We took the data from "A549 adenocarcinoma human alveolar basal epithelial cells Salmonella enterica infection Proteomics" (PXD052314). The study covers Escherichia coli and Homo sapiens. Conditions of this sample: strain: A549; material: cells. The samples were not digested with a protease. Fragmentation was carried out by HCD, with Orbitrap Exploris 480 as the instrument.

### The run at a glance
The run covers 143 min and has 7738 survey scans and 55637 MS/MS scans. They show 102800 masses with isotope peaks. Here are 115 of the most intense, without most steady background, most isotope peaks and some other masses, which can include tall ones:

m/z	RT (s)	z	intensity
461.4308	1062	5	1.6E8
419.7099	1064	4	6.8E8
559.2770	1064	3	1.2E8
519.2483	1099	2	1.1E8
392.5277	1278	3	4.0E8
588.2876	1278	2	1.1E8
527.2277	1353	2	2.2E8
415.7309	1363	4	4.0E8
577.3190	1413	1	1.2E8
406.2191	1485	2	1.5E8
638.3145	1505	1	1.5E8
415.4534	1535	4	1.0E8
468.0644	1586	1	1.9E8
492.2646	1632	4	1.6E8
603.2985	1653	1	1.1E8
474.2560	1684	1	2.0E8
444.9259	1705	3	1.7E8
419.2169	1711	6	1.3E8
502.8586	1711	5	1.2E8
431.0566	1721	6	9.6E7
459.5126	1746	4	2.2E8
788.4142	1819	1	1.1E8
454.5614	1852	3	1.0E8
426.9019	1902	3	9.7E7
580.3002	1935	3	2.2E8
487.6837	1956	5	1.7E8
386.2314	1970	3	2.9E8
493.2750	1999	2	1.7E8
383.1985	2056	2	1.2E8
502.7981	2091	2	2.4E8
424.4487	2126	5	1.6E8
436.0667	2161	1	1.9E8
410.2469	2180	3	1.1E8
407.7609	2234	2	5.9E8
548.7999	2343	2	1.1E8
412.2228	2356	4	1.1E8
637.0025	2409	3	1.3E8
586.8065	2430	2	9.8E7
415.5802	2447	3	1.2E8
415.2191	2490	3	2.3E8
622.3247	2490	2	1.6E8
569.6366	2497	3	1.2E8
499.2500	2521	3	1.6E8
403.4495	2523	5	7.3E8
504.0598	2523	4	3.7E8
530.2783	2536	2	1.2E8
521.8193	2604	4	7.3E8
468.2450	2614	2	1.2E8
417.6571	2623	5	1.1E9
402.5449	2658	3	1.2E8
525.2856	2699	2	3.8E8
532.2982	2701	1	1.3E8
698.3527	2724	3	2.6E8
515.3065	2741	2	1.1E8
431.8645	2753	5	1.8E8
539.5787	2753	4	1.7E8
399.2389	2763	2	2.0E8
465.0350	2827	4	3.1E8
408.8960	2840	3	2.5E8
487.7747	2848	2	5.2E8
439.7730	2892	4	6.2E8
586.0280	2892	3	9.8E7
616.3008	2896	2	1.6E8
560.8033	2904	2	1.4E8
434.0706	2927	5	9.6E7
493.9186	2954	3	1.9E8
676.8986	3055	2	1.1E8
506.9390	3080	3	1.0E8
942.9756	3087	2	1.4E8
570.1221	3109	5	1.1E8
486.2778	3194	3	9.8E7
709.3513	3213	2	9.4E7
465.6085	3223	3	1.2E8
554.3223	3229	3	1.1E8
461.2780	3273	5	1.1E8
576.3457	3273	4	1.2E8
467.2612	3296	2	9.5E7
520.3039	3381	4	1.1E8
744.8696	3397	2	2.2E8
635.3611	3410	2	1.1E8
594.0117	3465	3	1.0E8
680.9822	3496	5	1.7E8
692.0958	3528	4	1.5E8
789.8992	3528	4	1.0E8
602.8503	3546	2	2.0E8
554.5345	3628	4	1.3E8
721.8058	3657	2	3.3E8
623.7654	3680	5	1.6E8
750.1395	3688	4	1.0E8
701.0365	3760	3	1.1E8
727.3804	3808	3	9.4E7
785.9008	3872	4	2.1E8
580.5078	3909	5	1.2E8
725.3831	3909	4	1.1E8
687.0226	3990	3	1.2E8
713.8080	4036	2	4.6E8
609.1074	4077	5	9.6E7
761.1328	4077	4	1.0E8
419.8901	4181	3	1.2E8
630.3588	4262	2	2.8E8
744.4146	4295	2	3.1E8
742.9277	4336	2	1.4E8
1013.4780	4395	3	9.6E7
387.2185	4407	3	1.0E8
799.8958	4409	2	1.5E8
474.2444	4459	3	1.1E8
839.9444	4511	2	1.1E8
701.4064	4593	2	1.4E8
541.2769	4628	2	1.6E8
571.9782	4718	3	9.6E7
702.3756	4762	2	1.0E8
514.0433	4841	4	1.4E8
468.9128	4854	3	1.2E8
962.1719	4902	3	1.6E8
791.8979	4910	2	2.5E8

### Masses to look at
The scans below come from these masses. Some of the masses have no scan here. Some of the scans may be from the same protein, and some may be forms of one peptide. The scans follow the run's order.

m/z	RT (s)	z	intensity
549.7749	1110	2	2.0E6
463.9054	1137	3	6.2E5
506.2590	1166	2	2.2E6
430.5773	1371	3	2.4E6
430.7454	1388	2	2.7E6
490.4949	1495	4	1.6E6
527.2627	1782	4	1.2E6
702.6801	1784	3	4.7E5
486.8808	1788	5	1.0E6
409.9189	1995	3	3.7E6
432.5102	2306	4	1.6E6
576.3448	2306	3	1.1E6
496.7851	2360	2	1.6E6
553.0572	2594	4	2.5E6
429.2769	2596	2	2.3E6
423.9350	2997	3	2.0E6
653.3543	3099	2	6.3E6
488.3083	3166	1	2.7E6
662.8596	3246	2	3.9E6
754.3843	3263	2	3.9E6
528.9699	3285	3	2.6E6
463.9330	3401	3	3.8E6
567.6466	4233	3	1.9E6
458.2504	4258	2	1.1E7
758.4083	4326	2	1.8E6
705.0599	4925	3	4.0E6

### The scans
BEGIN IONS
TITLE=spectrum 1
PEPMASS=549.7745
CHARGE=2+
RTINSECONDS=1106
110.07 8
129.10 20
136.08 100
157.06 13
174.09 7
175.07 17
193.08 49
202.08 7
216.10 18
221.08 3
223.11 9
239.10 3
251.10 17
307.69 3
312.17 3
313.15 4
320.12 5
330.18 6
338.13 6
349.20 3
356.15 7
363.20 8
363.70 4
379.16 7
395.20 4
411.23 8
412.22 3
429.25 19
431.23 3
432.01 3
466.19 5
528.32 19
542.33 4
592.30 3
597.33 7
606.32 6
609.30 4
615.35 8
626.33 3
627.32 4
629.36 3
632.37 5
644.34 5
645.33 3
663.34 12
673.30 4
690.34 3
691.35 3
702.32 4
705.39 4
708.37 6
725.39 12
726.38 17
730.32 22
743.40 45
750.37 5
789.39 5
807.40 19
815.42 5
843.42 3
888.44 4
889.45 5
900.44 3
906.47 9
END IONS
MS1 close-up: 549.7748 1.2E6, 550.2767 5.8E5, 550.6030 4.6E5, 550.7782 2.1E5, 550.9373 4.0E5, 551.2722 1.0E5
Peak assignments:
136.08	imm. Y
193.08	y2
743.40	b7
528.32	b5
429.25	b4
216.10	int(SQ)
175.07	y2-H2O
251.10	int(YS)
726.38	b7-NH3
725.39	b7-H2O
906.47	b8
223.11	int(YS-CO)
615.35	b6
363.20	b7-H2O++
411.23	b4-H2O
379.16	int(SQY)
597.33	b6-H2O
174.09	a2
356.15	y3
202.08	b2
330.18	b3
338.13	y3-H2O
466.19	y4-H2O
363.70	b7-NH3++
313.15	b3-NH3
412.22	b4-NH3
312.17	b3-H2O
Interpretation: NSKVVSQYSS
Estimated confidence: 99%

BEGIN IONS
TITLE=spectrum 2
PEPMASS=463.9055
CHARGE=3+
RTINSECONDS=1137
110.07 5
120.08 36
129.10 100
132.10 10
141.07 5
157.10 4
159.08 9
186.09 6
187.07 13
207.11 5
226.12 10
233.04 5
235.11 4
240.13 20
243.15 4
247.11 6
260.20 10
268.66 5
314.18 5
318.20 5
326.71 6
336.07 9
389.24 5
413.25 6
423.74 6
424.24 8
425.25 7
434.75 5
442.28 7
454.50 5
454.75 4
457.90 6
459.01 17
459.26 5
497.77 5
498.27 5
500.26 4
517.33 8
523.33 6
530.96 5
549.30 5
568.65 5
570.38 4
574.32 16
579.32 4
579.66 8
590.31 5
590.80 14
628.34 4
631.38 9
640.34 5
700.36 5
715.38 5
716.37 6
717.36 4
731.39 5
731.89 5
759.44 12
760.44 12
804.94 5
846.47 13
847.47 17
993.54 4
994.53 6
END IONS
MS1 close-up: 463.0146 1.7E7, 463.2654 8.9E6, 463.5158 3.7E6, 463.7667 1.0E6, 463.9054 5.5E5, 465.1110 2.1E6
Peak assignments:
129.10	b2++
120.08	imm. F
847.47	b7
760.44	b6
424.24	b7++
457.90	prec-H2O+++
994.53	b8
498.27	b8++ 13C
497.77	b8++
Interpretation: KKNIFESFVDY
Estimated confidence: 65%
Likely co-fragmented peptide: KKGQKVGEFSGANKEKL/4 at m/z 462.76, with y1 132.10, y2 260.20, y3 389.24, b4 442.28, y4 517.33, b5 570.38, y7 759.44, y8 846.47, y9 993.54

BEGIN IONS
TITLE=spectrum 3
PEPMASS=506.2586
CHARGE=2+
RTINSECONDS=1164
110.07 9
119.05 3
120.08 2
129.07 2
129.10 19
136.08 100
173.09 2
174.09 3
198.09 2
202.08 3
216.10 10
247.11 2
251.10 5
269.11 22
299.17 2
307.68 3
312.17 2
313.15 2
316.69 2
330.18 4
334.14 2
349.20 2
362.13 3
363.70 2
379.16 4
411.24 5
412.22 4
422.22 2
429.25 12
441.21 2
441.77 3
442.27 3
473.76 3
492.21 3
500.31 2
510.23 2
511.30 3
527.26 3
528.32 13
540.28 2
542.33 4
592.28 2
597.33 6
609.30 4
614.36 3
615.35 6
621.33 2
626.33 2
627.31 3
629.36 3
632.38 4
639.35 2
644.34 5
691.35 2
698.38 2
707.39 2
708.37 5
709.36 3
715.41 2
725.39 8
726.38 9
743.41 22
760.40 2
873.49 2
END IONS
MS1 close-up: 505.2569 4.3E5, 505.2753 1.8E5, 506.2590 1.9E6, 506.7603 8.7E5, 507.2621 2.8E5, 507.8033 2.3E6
Relative to scan 1, this peptide measures about 87.03 Da lighter. Recurring here: scan 1's b2, b3, b4, b5, b6 and b7. Shifted by that mass: scan 1's y3 to 269.11 (y2 here).
Peak assignments:
136.08	imm. Y
269.11	y2
743.41	b7
528.32	b5
429.25	b4
216.10	int(SQ)
726.38	b7-NH3
725.39	b7-H2O
615.35	b6
597.33	b6-H2O
411.24	b4-H2O
251.10	y2-H2O
379.16	y3-H2O
412.22	b4-NH3
330.18	b3
174.09	a2
202.08	b2
198.09	int(SQ-H2O)
312.17	b3-H2O
313.15	b3-NH3
299.17	b6-H2O++
715.41	a7
363.70	b7-NH3++
Interpretation: NSKVVSQYS
Estimated confidence: 99%

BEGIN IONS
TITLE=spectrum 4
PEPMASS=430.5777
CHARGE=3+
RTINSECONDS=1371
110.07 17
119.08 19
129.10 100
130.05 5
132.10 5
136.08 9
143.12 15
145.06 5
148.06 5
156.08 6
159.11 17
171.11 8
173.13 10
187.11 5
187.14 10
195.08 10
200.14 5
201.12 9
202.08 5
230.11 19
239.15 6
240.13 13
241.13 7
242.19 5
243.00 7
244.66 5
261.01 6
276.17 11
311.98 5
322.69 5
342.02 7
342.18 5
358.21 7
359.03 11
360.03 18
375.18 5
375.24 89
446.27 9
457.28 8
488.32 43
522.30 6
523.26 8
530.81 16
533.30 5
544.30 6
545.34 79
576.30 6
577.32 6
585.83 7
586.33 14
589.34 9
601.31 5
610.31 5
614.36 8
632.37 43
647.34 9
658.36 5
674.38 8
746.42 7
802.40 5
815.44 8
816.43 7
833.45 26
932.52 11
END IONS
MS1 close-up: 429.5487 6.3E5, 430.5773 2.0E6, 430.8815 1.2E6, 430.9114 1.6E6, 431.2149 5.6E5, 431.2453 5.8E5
Peak assignments:
375.24	y3
545.34	y5
632.37	y6
488.32	y4
833.45	y8
230.11	b2
159.11	int(VS-CO)
530.81	y10++
143.12	int(GI-CO)
586.33	y11-NH3++
932.52	y9
815.44	y8-H2O
457.28	b4
171.11	int(GI)
614.36	y6-H2O
585.83	y11-H2O++
816.43	y8-NH3
358.21	b3
746.42	y7
544.30	b5
522.30	y10-NH3++
187.11	int(VS)
202.08	int(SN)
658.36	b6
145.06	int(SG)
244.66	y4++
802.40	b8
Interpretation: TQKVSNSGITRV
Estimated confidence: 99%

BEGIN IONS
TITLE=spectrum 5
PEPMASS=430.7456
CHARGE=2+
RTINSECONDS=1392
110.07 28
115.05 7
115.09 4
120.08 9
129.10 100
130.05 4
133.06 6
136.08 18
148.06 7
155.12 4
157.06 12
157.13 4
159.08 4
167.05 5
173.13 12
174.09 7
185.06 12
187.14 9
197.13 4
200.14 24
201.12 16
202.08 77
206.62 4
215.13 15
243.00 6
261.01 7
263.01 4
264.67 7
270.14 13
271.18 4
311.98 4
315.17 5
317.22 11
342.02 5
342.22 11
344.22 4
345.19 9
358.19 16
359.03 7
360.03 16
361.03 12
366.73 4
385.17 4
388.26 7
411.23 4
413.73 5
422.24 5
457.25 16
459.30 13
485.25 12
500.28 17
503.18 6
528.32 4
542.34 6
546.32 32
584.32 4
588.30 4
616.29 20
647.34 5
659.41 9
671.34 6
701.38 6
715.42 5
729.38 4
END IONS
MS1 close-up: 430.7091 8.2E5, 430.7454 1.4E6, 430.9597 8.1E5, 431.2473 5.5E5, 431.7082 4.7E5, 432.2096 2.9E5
Peak assignments:
202.08	b2
546.32	y6
459.30	y5
185.06	b2-NH3
317.22	y3
659.41	y7
174.09	a2
264.67	y6-H2O++
388.26	y4
422.24	prec-NH3++
315.17	b3
385.17	b4-NH3
271.18	int(AAK)
528.32	y6-H2O
Interpretation: SNISAAKAV
Estimated confidence: 99%

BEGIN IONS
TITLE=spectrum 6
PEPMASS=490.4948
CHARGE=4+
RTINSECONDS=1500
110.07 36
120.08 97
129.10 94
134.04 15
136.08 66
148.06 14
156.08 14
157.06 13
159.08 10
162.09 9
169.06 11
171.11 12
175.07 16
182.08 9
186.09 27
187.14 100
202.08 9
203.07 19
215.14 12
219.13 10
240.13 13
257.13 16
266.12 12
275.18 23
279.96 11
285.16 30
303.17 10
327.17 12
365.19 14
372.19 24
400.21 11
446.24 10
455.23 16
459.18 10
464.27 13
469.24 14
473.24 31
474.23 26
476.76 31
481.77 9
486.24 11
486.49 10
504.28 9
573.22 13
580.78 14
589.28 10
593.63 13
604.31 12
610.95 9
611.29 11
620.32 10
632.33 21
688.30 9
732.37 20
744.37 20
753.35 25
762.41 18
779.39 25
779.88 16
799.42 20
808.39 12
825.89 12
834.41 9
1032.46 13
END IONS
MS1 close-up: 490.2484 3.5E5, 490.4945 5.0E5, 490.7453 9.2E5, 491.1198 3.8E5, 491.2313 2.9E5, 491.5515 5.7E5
Peak assignments:
136.08	imm. Y
110.07	imm. H
799.42	y6
779.88	y13++
580.78	b11++
808.39	y14++
327.17	b3-NH3
400.21	y6++
611.29	y11-H2O++
486.24	prec-NH3++++
589.28	y4
610.95	y16+++
182.08	y1
Interpretation: KSQGYRDGPGNPLRHNY
Estimated confidence: 90%

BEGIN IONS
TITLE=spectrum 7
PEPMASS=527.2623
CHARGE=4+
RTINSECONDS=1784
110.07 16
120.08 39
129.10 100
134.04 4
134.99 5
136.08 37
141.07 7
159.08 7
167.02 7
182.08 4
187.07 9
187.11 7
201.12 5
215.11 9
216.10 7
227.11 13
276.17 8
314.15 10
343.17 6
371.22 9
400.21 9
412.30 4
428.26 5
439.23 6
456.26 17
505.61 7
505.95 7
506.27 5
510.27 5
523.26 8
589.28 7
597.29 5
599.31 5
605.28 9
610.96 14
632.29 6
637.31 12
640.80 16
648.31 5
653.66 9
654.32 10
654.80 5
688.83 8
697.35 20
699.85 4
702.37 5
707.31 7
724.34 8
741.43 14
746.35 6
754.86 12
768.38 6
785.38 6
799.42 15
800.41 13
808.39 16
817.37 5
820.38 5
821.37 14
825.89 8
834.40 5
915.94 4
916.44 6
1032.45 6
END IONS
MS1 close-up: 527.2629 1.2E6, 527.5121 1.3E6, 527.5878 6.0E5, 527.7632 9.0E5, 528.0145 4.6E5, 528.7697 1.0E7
Compared with scan 6, this peptide measures about 147.07 Da heavier. Recurring here: scan 6's y1, y4, y6, y6++, y14++ and y16+++. Moved by the same mass, divided by the ion's charge: that scan's b11++ to 654.32 (b12++ here).
Peak assignments:
120.08	imm. F
136.08	imm. Y
110.07	imm. H
808.39	y14++
799.42	y6
610.96	y16+++
654.32	b12++
400.21	y6++
653.66	y17+++
276.17	b2
589.28	y4
343.17	y5-NH3++
916.44	y16++ 13C
597.29	b11++
702.37	y5
915.94	y16++
182.08	y1
Interpretation: FKSQGYRDGPGNPLRHNY
Estimated confidence: 90%

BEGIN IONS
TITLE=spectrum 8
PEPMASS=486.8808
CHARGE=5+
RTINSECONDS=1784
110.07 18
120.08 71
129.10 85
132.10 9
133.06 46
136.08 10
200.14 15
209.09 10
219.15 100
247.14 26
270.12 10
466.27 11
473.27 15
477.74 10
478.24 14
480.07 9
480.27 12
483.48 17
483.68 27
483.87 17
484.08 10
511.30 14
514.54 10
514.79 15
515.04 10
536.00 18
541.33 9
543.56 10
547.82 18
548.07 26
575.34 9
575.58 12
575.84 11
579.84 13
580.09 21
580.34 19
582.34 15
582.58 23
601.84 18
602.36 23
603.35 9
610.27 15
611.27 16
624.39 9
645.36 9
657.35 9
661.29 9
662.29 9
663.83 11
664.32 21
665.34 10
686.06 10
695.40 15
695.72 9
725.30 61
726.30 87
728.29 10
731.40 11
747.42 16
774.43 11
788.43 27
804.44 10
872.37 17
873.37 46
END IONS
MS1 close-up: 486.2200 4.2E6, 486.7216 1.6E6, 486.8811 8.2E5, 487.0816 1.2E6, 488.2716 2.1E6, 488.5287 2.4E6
Peak assignments:
133.06	y1
483.68	prec-NH3^5 13C
601.84	b10++
110.07	imm. H
483.48	prec-NH3^5
483.87	prec-NH3^5 13C2
511.30	y4
731.40	b12-NH3++
136.08	imm. Y
270.12	y2
484.08	prec-NH3^5 13C3
804.44	b13++
624.39	y5
Interpretation: NKAPKRSRYTYLEKAIKIHN
Estimated confidence: 90%

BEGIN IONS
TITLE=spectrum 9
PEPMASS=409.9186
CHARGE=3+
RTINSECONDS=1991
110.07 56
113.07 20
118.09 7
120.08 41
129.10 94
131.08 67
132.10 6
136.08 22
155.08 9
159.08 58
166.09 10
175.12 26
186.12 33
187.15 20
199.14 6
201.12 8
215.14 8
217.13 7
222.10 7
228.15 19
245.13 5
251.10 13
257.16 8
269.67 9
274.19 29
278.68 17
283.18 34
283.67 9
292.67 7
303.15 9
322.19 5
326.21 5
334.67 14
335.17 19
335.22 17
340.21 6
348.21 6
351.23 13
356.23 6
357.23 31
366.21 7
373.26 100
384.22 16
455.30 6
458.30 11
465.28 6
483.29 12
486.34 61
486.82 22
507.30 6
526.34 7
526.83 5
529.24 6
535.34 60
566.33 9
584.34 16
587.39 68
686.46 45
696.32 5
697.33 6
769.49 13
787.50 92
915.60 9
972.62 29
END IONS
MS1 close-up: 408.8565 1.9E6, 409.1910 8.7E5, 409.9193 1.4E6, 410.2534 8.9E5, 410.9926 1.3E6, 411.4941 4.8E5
Peak assignments:
373.26	y3
787.50	y7
587.39	y5
131.08	a2
486.34	y4
535.34	y10++
159.08	b2
686.46	y6
283.18	int(PGK)
186.12	int(GK)
357.23	y10+++
274.19	y2
972.62	y9
175.12	y1
486.82	y9++
187.15	int(TI-CO)
335.22	y6-NH3++
584.34	int(PGKTVT)
384.22	int(PGKT)
769.49	y7-H2O
483.29	int(PGKTV)
458.30	y8++
915.60	y8
155.08	int(PG)
201.12	int(TV)
215.14	int(TI)
257.16	y2-NH3
526.34	y10-H2O++
356.23	y3-NH3
199.14	int(VV)
526.83	y10-NH3++
Interpretation: ASPGKTVTIVVR
Estimated confidence: 99%

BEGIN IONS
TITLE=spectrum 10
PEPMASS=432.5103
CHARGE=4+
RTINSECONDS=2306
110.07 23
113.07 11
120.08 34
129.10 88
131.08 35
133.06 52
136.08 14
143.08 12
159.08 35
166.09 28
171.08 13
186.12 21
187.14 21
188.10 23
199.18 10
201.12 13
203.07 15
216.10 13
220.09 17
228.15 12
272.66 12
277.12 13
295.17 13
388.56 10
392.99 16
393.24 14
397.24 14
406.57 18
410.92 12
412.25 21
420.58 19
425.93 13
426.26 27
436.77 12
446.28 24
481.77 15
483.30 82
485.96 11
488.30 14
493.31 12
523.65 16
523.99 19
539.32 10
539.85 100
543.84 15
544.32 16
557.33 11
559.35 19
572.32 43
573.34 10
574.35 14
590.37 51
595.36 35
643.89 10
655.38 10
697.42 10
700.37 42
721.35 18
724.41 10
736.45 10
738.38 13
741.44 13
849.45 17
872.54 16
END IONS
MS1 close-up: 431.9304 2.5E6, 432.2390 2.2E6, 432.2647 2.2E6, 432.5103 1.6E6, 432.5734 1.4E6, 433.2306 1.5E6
Relative to scan 9, the neutral mass is about 499.28 Da heavier. Shared peaks include that scan's b2. Moved by the same mass, divided by the ion's charge: that scan's y3 to 872.54 (y8 here), y9++ to 736.45 (y14++ here), y10+++ to 523.65 (y15+++ here).
Peak assignments:
131.08	a2
159.08	b2
523.99	y15+++ 13C
392.99	y15++++
523.65	y15+++
872.54	y8
543.84	y10++
393.24	y15++++ 13C
493.31	y9++
436.77	y8++
643.89	y12++
736.45	y14++
Interpretation: ASPGKTVTIVVRGSNKL
Estimated confidence: 90%

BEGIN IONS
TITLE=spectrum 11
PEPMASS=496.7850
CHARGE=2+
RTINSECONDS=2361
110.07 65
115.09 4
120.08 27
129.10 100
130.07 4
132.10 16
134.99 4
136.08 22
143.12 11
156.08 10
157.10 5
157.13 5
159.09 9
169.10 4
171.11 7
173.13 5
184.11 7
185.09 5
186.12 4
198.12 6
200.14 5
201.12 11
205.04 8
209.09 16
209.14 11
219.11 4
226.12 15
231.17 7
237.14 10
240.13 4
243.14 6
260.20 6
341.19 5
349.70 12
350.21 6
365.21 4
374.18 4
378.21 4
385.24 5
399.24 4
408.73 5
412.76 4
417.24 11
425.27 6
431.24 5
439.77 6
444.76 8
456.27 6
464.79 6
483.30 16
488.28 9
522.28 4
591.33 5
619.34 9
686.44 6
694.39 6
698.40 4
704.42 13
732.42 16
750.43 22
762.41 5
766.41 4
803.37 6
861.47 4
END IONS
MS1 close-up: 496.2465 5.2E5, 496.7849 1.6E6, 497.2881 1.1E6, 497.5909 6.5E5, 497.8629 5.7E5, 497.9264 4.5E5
Peak assignments:
750.43	y6
132.10	y1
226.12	b2-NH3
231.17	y2
439.77	y7++
464.79	prec-CH4SO++
243.14	b2
762.41	b6
431.24	b7++
698.40	b6-CH4SO
378.21	y3
861.47	b7
Interpretation: NKMKIM(+15.99)VI
Estimated confidence: 80%
Could also be: NKM(+15.99)KIMVI 10%
Too few site-determining ions to place the modification firmly.

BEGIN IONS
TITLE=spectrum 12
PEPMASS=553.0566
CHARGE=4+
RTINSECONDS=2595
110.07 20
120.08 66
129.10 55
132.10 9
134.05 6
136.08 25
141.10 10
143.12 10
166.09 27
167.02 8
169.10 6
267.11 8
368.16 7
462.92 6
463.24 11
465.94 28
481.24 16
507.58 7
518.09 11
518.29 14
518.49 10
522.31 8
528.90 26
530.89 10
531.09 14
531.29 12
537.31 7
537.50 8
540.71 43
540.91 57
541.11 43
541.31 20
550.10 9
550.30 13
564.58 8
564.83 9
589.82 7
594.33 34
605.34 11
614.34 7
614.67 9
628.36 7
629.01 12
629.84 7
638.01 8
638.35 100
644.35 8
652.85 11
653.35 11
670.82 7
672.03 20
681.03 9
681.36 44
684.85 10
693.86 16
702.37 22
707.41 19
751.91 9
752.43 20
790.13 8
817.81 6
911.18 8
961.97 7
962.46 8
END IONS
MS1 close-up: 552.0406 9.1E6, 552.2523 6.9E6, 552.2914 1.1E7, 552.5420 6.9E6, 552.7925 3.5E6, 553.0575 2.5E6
Peak assignments:
638.35	y11++
594.33	b5
136.08	imm. Y
702.37	y12++
110.07	imm. H
707.41	b6
481.24	b4
693.86	y12-NH3++
463.24	b4-H2O
751.91	y13++
629.84	y11-NH3++
368.16	b3
589.82	y10++
Interpretation: (+42.01)-SHTILLVQPTKRPEGRTYA
Estimated confidence: 90%

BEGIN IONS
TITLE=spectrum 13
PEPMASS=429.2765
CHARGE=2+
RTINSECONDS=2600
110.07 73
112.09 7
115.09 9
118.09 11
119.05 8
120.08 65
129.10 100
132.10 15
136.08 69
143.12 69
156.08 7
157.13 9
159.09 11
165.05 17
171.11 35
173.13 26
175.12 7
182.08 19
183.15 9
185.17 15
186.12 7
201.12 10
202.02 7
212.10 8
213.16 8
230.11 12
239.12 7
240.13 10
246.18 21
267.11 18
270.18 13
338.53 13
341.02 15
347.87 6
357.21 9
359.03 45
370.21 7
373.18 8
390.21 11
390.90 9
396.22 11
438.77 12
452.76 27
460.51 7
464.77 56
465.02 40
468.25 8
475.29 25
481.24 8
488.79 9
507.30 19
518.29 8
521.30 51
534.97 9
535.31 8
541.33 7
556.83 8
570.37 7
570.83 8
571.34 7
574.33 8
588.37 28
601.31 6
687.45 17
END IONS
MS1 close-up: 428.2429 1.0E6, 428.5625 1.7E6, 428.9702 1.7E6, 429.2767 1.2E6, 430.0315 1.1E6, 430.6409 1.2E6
Peak assignments:
143.12	a2
171.11	b2
588.37	y5
475.29	y4
246.18	y2
270.18	b3
118.09	y1
357.21	y3-NH3
571.34	y5-NH3
Interpretation: GLVLTQKV
Estimated confidence: 98%

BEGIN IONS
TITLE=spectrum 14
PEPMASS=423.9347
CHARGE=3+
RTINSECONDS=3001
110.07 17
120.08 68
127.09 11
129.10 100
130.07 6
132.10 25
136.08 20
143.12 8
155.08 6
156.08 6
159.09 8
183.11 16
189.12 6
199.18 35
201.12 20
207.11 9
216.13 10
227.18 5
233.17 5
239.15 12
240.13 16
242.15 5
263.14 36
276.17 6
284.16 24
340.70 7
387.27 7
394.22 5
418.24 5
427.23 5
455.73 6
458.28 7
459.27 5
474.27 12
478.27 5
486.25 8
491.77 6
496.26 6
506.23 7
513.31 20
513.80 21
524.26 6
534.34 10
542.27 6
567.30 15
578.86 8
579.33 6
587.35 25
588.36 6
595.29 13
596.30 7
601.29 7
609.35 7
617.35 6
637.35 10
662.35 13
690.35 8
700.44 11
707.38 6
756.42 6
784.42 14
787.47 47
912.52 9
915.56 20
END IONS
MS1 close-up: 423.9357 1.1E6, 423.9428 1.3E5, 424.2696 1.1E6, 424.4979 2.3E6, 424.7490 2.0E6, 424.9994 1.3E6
Peak assignments:
787.47	y7
199.18	a2
587.35	y5
132.10	y1
513.80	y9-NH3++
513.31	y9-H2O++
915.56	y8
474.27	y4
700.44	y6
578.86	y10++
458.28	y8++
227.18	b2
233.17	b4-H2O++
Interpretation: LIQKSILRDAL
Estimated confidence: 99%

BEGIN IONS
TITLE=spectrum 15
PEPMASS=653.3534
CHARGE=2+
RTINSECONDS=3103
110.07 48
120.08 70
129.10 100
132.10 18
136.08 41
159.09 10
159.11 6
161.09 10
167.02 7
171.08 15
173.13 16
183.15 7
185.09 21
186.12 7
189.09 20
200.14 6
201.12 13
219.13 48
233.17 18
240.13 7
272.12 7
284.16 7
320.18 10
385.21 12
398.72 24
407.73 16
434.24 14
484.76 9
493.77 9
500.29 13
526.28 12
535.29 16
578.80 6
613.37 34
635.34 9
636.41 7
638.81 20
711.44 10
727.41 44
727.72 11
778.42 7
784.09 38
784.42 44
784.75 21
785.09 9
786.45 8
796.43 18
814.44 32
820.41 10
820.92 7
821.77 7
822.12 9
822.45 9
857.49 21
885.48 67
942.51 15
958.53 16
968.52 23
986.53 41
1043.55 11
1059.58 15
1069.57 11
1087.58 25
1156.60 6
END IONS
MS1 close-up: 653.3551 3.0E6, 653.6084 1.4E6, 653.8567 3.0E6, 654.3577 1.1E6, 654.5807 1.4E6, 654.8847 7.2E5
Peak assignments:
885.48	b8
219.13	y2
727.41	b6
986.53	b9
613.37	b5
814.44	b7
1087.58	b10
398.72	b7-H2O++
968.52	b9-H2O
857.49	a8
132.10	y1
796.43	b7-H2O
535.29	b10-H2O++
958.53	a9
407.73	b7++
1059.58	a10
434.24	b8-H2O++
201.12	y2-H2O
500.29	b4
1069.57	b10-H2O
320.18	y3
493.77	b9++
484.76	b9-H2O++
786.45	a7
1156.60	b11-H2O
578.80	b11-H2O++
Interpretation: RETLLNSATTSL
Estimated confidence: 99%

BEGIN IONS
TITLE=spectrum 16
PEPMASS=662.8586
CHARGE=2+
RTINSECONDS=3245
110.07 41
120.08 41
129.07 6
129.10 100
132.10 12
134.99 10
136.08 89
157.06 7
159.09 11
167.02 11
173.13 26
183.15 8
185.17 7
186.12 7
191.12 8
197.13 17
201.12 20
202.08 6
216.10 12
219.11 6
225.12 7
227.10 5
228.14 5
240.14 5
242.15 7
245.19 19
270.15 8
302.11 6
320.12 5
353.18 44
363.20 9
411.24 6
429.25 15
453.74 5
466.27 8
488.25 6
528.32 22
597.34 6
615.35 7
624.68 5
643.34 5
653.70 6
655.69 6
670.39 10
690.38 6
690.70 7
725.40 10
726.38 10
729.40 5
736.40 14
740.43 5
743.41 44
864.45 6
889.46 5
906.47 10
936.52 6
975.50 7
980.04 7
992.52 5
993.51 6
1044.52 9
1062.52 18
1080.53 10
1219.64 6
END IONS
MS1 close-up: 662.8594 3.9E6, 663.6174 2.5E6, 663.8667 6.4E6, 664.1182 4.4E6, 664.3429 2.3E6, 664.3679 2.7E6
Compared with scan 1, this peptide measures about 226.17 Da heavier. Recurring here: scan 1's b2, b4, b5, b6, b7 and b8.
Peak assignments:
136.08	imm. Y
743.41	b7
528.32	b5
245.19	y2
1062.52	b10-H2O
429.25	b4
132.10	y1
725.40	b7-H2O
1080.53	b10
906.47	b8
726.38	b7-NH3
363.20	b7-H2O++
975.50	b9-H2O
615.35	b6
993.51	b9
411.24	b4-H2O
488.25	b9-H2O++
202.08	b2
597.34	b6-H2O
453.74	b8++
Interpretation: NSKVVSQYSSLL
Estimated confidence: 99%

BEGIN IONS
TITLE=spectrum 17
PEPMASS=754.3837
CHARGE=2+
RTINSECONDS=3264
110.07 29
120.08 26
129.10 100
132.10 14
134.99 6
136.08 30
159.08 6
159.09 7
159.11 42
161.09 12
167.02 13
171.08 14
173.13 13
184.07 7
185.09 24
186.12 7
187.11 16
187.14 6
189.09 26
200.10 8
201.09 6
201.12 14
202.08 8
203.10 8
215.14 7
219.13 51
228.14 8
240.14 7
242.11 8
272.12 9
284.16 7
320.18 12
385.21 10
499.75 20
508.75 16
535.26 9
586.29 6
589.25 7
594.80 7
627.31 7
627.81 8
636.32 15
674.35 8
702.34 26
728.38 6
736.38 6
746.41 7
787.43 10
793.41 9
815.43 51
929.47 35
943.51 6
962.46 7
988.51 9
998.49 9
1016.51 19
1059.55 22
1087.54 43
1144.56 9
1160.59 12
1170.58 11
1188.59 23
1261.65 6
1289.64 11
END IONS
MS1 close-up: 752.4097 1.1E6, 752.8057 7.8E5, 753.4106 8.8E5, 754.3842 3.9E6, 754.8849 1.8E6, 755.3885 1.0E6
Compared with scan 15, the neutral mass is about 202.06 Da heavier. Shared peaks include that scan's y1, y2 and y3. Shifted by that mass, divided by the ion's charge: scan 15's b4 to 702.34 (b6 here), b5 to 815.43 (b7 here), b6 to 929.47 (b8 here), b7 to 1016.51 (b9 here), b7++ to 508.75 (b9++ here).
Peak assignments:
219.13	y2
815.43	b7
1087.54	b10
929.47	b8
702.34	b6
1188.59	b11
1059.55	a10
499.75	b9-H2O++
1016.51	b9
508.75	b9++
636.32	b12-H2O++
201.12	y2-H2O
132.10	y1
320.18	y3
1160.59	a11
1170.58	b11-H2O
1289.64	b12
787.43	a7
988.51	a9
535.26	b10-H2O++
998.49	b9-H2O
674.35	a6
589.25	b5
594.80	b11++
1261.65	a12
586.29	b11-NH3++
Interpretation: SDRETLLNSATTSL
Estimated confidence: 99%

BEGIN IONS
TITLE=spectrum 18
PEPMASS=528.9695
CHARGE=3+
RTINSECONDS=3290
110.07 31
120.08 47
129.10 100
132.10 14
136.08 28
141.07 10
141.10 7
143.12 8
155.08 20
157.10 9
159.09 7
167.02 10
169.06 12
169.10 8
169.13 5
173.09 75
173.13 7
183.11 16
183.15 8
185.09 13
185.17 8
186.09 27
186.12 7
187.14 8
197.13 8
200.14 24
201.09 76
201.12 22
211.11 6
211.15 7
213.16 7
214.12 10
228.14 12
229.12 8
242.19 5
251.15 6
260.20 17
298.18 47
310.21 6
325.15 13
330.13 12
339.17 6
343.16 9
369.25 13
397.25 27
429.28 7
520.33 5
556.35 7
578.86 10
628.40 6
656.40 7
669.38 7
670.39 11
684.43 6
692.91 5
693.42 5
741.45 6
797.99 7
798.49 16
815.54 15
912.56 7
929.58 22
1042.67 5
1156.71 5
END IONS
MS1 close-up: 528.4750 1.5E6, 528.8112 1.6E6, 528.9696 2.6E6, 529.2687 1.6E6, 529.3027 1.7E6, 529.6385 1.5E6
Peak assignments:
201.09	b2
173.09	a2
929.58	y9
260.20	y2
815.54	y8
132.10	y1
325.15	int(EVN-H2O)
330.13	b3
578.86	y11++
343.16	int(EVN)
187.14	y3++
912.56	y9-NH3
628.40	y12++
1042.67	y10
1156.71	y11
693.42	y13++ 13C
242.19	y2-H2O
692.91	y13++
Interpretation: AEEVNLNGSGKLLKI
Estimated confidence: 99%

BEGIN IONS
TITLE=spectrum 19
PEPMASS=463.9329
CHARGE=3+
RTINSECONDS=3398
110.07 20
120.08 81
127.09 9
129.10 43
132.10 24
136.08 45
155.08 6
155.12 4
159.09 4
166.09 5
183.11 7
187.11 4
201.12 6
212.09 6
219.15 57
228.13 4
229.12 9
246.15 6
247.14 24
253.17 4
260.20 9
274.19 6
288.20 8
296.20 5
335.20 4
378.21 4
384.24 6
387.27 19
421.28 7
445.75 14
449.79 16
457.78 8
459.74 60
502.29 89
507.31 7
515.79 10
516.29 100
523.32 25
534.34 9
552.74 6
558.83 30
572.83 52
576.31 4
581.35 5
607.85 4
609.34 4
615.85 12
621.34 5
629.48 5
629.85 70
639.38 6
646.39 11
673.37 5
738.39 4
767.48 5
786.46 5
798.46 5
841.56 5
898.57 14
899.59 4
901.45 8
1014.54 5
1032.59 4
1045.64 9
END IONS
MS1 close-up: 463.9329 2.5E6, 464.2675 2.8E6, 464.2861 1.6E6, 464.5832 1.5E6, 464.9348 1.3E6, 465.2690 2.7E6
Peak assignments:
516.29	b8++
629.85	b10++
459.74	b7++
572.83	b9++
136.08	imm. Y
132.10	y1
229.12	y2-NH3
127.09	b2-NH3++
901.45	b7-NH3
246.15	y2
1014.54	b8-NH3
621.34	b10-NH3++
738.39	b6-NH3
378.21	b6++
228.13	y2-H2O
253.17	b2-NH3
Interpretation: LREERAYILNL
Estimated confidence: 98%

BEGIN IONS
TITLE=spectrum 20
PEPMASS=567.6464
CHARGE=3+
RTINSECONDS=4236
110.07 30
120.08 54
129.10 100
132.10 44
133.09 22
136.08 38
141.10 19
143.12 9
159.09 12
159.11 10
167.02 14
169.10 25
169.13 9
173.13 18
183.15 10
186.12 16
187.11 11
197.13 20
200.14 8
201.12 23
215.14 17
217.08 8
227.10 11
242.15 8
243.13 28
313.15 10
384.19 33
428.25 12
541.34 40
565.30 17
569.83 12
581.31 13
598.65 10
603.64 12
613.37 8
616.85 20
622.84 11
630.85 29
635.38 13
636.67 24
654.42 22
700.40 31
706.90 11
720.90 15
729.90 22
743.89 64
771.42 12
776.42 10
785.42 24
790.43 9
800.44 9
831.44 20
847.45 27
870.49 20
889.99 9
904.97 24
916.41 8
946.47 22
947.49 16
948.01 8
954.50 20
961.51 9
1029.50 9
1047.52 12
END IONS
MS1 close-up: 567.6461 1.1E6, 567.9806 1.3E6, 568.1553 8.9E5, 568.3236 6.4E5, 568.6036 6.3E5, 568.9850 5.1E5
Peak assignments:
132.10	y1
541.34	b5
700.40	y6
243.13	y2-H2O
169.10	b2-NH3
785.42	b14++
946.47	y8
654.42	b6
831.44	y7
870.49	b8
141.10	b3-H2O++
186.12	b2
720.90	b13++
428.25	b4
1047.52	y9
622.84	b11++
776.42	b14-H2O++
1029.50	y9-H2O
613.37	y5
Interpretation: KGIEILTDMSRPVEL
Estimated confidence: 99%

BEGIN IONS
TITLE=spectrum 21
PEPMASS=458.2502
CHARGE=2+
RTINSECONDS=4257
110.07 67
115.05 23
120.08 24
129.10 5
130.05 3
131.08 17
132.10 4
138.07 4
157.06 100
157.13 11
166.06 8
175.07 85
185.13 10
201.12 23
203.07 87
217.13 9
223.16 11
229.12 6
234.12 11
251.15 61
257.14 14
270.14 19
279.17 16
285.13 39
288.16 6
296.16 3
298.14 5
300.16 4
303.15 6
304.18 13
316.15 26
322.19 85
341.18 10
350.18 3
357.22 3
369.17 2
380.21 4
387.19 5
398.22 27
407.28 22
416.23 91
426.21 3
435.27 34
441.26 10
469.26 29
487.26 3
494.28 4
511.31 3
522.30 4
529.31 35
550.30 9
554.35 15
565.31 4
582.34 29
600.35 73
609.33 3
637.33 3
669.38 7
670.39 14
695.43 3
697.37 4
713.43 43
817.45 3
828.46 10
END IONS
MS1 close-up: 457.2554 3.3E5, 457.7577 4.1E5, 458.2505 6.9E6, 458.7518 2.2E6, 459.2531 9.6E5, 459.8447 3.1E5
Peak assignments:
416.23	y3
203.07	b2
175.07	a2
322.19	int(ALH)
600.35	y5
110.07	imm. H
251.15	int(LH)
713.43	y6
285.13	int(HF)
529.31	y4
435.27	int(LALH)
469.26	int(ALHF)
398.22	y3-H2O
316.15	b3
120.08	imm. F
201.12	int(DL-CO)
279.17	y2
257.14	int(HF-CO)
157.13	int(LA-CO)
223.16	int(LH-CO)
828.46	y7
185.13	int(LA)
229.12	int(DL)
288.16	a3
298.14	b3-H2O
387.19	b4
300.16	int(DLA)
132.10	y1
637.33	b6
357.22	y6++
511.31	y4-H2O
609.33	a6
369.17	b4-H2O
Interpretation: SDLALHFL
Estimated confidence: 99%

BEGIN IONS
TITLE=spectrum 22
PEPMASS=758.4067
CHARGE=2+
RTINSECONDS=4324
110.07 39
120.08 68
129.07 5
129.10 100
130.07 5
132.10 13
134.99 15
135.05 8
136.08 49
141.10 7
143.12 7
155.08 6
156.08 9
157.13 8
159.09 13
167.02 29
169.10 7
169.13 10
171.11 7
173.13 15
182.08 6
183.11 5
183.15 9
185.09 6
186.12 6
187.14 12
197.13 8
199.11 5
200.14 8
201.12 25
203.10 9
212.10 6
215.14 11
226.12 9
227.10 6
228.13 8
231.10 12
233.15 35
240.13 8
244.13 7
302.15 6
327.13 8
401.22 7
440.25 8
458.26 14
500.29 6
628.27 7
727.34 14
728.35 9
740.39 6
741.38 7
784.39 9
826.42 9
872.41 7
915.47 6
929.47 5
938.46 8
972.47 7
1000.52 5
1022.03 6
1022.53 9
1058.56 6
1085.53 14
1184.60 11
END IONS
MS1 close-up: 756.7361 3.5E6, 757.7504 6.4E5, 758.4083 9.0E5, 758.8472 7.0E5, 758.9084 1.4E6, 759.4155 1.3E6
Peak assignments:
120.08	imm. F
233.15	y2
458.26	b4
1085.53	b10
132.10	y1
1184.60	b11
215.14	y2-H2O
784.39	b7
226.12	b2-H2O
938.46	b9
440.25	b4-H2O
401.22	int(PGFV)
244.13	b2
302.15	int(PGF)
1058.56	y10
500.29	int(PGFVV)
227.10	b2-NH3
Interpretation: DKTIPNDPGFVVTL
Estimated confidence: 99%

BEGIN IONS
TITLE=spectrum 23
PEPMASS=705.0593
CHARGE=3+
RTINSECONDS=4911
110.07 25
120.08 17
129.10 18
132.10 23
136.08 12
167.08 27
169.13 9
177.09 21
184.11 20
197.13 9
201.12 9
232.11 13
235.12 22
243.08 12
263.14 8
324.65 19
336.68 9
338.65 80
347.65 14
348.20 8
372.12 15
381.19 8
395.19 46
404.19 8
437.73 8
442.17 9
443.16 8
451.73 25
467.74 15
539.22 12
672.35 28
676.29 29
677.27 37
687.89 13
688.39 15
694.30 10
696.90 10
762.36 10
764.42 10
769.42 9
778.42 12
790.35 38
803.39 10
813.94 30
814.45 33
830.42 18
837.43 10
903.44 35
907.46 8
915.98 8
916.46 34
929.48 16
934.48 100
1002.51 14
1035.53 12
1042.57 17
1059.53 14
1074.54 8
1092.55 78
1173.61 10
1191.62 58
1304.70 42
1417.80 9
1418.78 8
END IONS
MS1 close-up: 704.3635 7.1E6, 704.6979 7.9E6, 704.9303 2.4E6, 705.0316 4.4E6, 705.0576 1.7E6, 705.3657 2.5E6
Peak assignments: no assignments
Interpretation: none found
Some peaks fit a peptide that may have been co-isolated: QMEAPHIIVGTPGRVFDML/3 at m/z 704.36, with y1 132.10, y2 263.14, b6 694.30, y7 837.43, y8 934.48, y9 1035.53, y10 1092.55, y11 1191.62, y12 1304.70, y13 1417.80

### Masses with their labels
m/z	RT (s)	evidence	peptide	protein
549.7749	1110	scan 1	NSKVVSQYSS	CCT4
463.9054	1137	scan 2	KKNIFESFVDY (uncertain)	USP7, if the peptide is right
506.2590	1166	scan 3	NSKVVSQYS	CCT4
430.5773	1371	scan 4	TQKVSNSGITRV	CCT4
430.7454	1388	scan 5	SNISAAKAV	CCT4
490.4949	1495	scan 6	KSQGYRDGPGNPLRHNY	USP7
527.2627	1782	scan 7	FKSQGYRDGPGNPLRHNY	USP7
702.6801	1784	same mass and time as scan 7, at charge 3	FKSQGYRDGPGNPLRHNY	USP7
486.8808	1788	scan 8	NKAPKRSRYTYLEKAIKIHN	USP7
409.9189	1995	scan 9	ASPGKTVTIVVR	CCT4
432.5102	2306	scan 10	ASPGKTVTIVVRGSNKL	CCT4
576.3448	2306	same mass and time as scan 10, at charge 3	ASPGKTVTIVVRGSNKL	CCT4
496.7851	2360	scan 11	NKMKIM(+15.99)VI (site uncertain)	CCT4
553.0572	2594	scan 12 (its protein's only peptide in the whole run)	(+42.01)-SHTILLVQPTKRPEGRTYA	ERH (rests on one peptide)
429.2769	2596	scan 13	GLVLTQKV	CCT4
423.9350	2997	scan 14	LIQKSILRDAL	CCT4
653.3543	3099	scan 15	RETLLNSATTSL	CCT4
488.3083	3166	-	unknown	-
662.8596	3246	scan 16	NSKVVSQYSSLL	CCT4
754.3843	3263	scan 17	SDRETLLNSATTSL	CCT4
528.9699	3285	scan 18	AEEVNLNGSGKLLKI	CCT4
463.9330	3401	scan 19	LREERAYILNL	CCT4
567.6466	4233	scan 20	KGIEILTDMSRPVEL	CCT4
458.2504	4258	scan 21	SDLALHFL	CCT4
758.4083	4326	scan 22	DKTIPNDPGFVVTL	USP7
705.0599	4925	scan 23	unknown	-

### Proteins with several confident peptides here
- Scans 1, 3, 4, 5, 9, 10, 11, 13, 14, 15, 16, 17, 18, 19, 20 and 21: 16 peptides of T-complex protein 1 subunit delta (CCT4, P50991). These scans cover residues 36-44, 143-183, 226-241, 276-286, 299-325, 362-376 and 380-396 of its 539 residues.
- Scans 6, 7, 8 and 22: 4 peptides of Ubiquitin carboxyl-terminal hydrolase 7 (USP7, Q93009). These scans cover residues 800-813, 840-857 and 1083-1102 of its 1102 residues. Scan 2 may belong here too.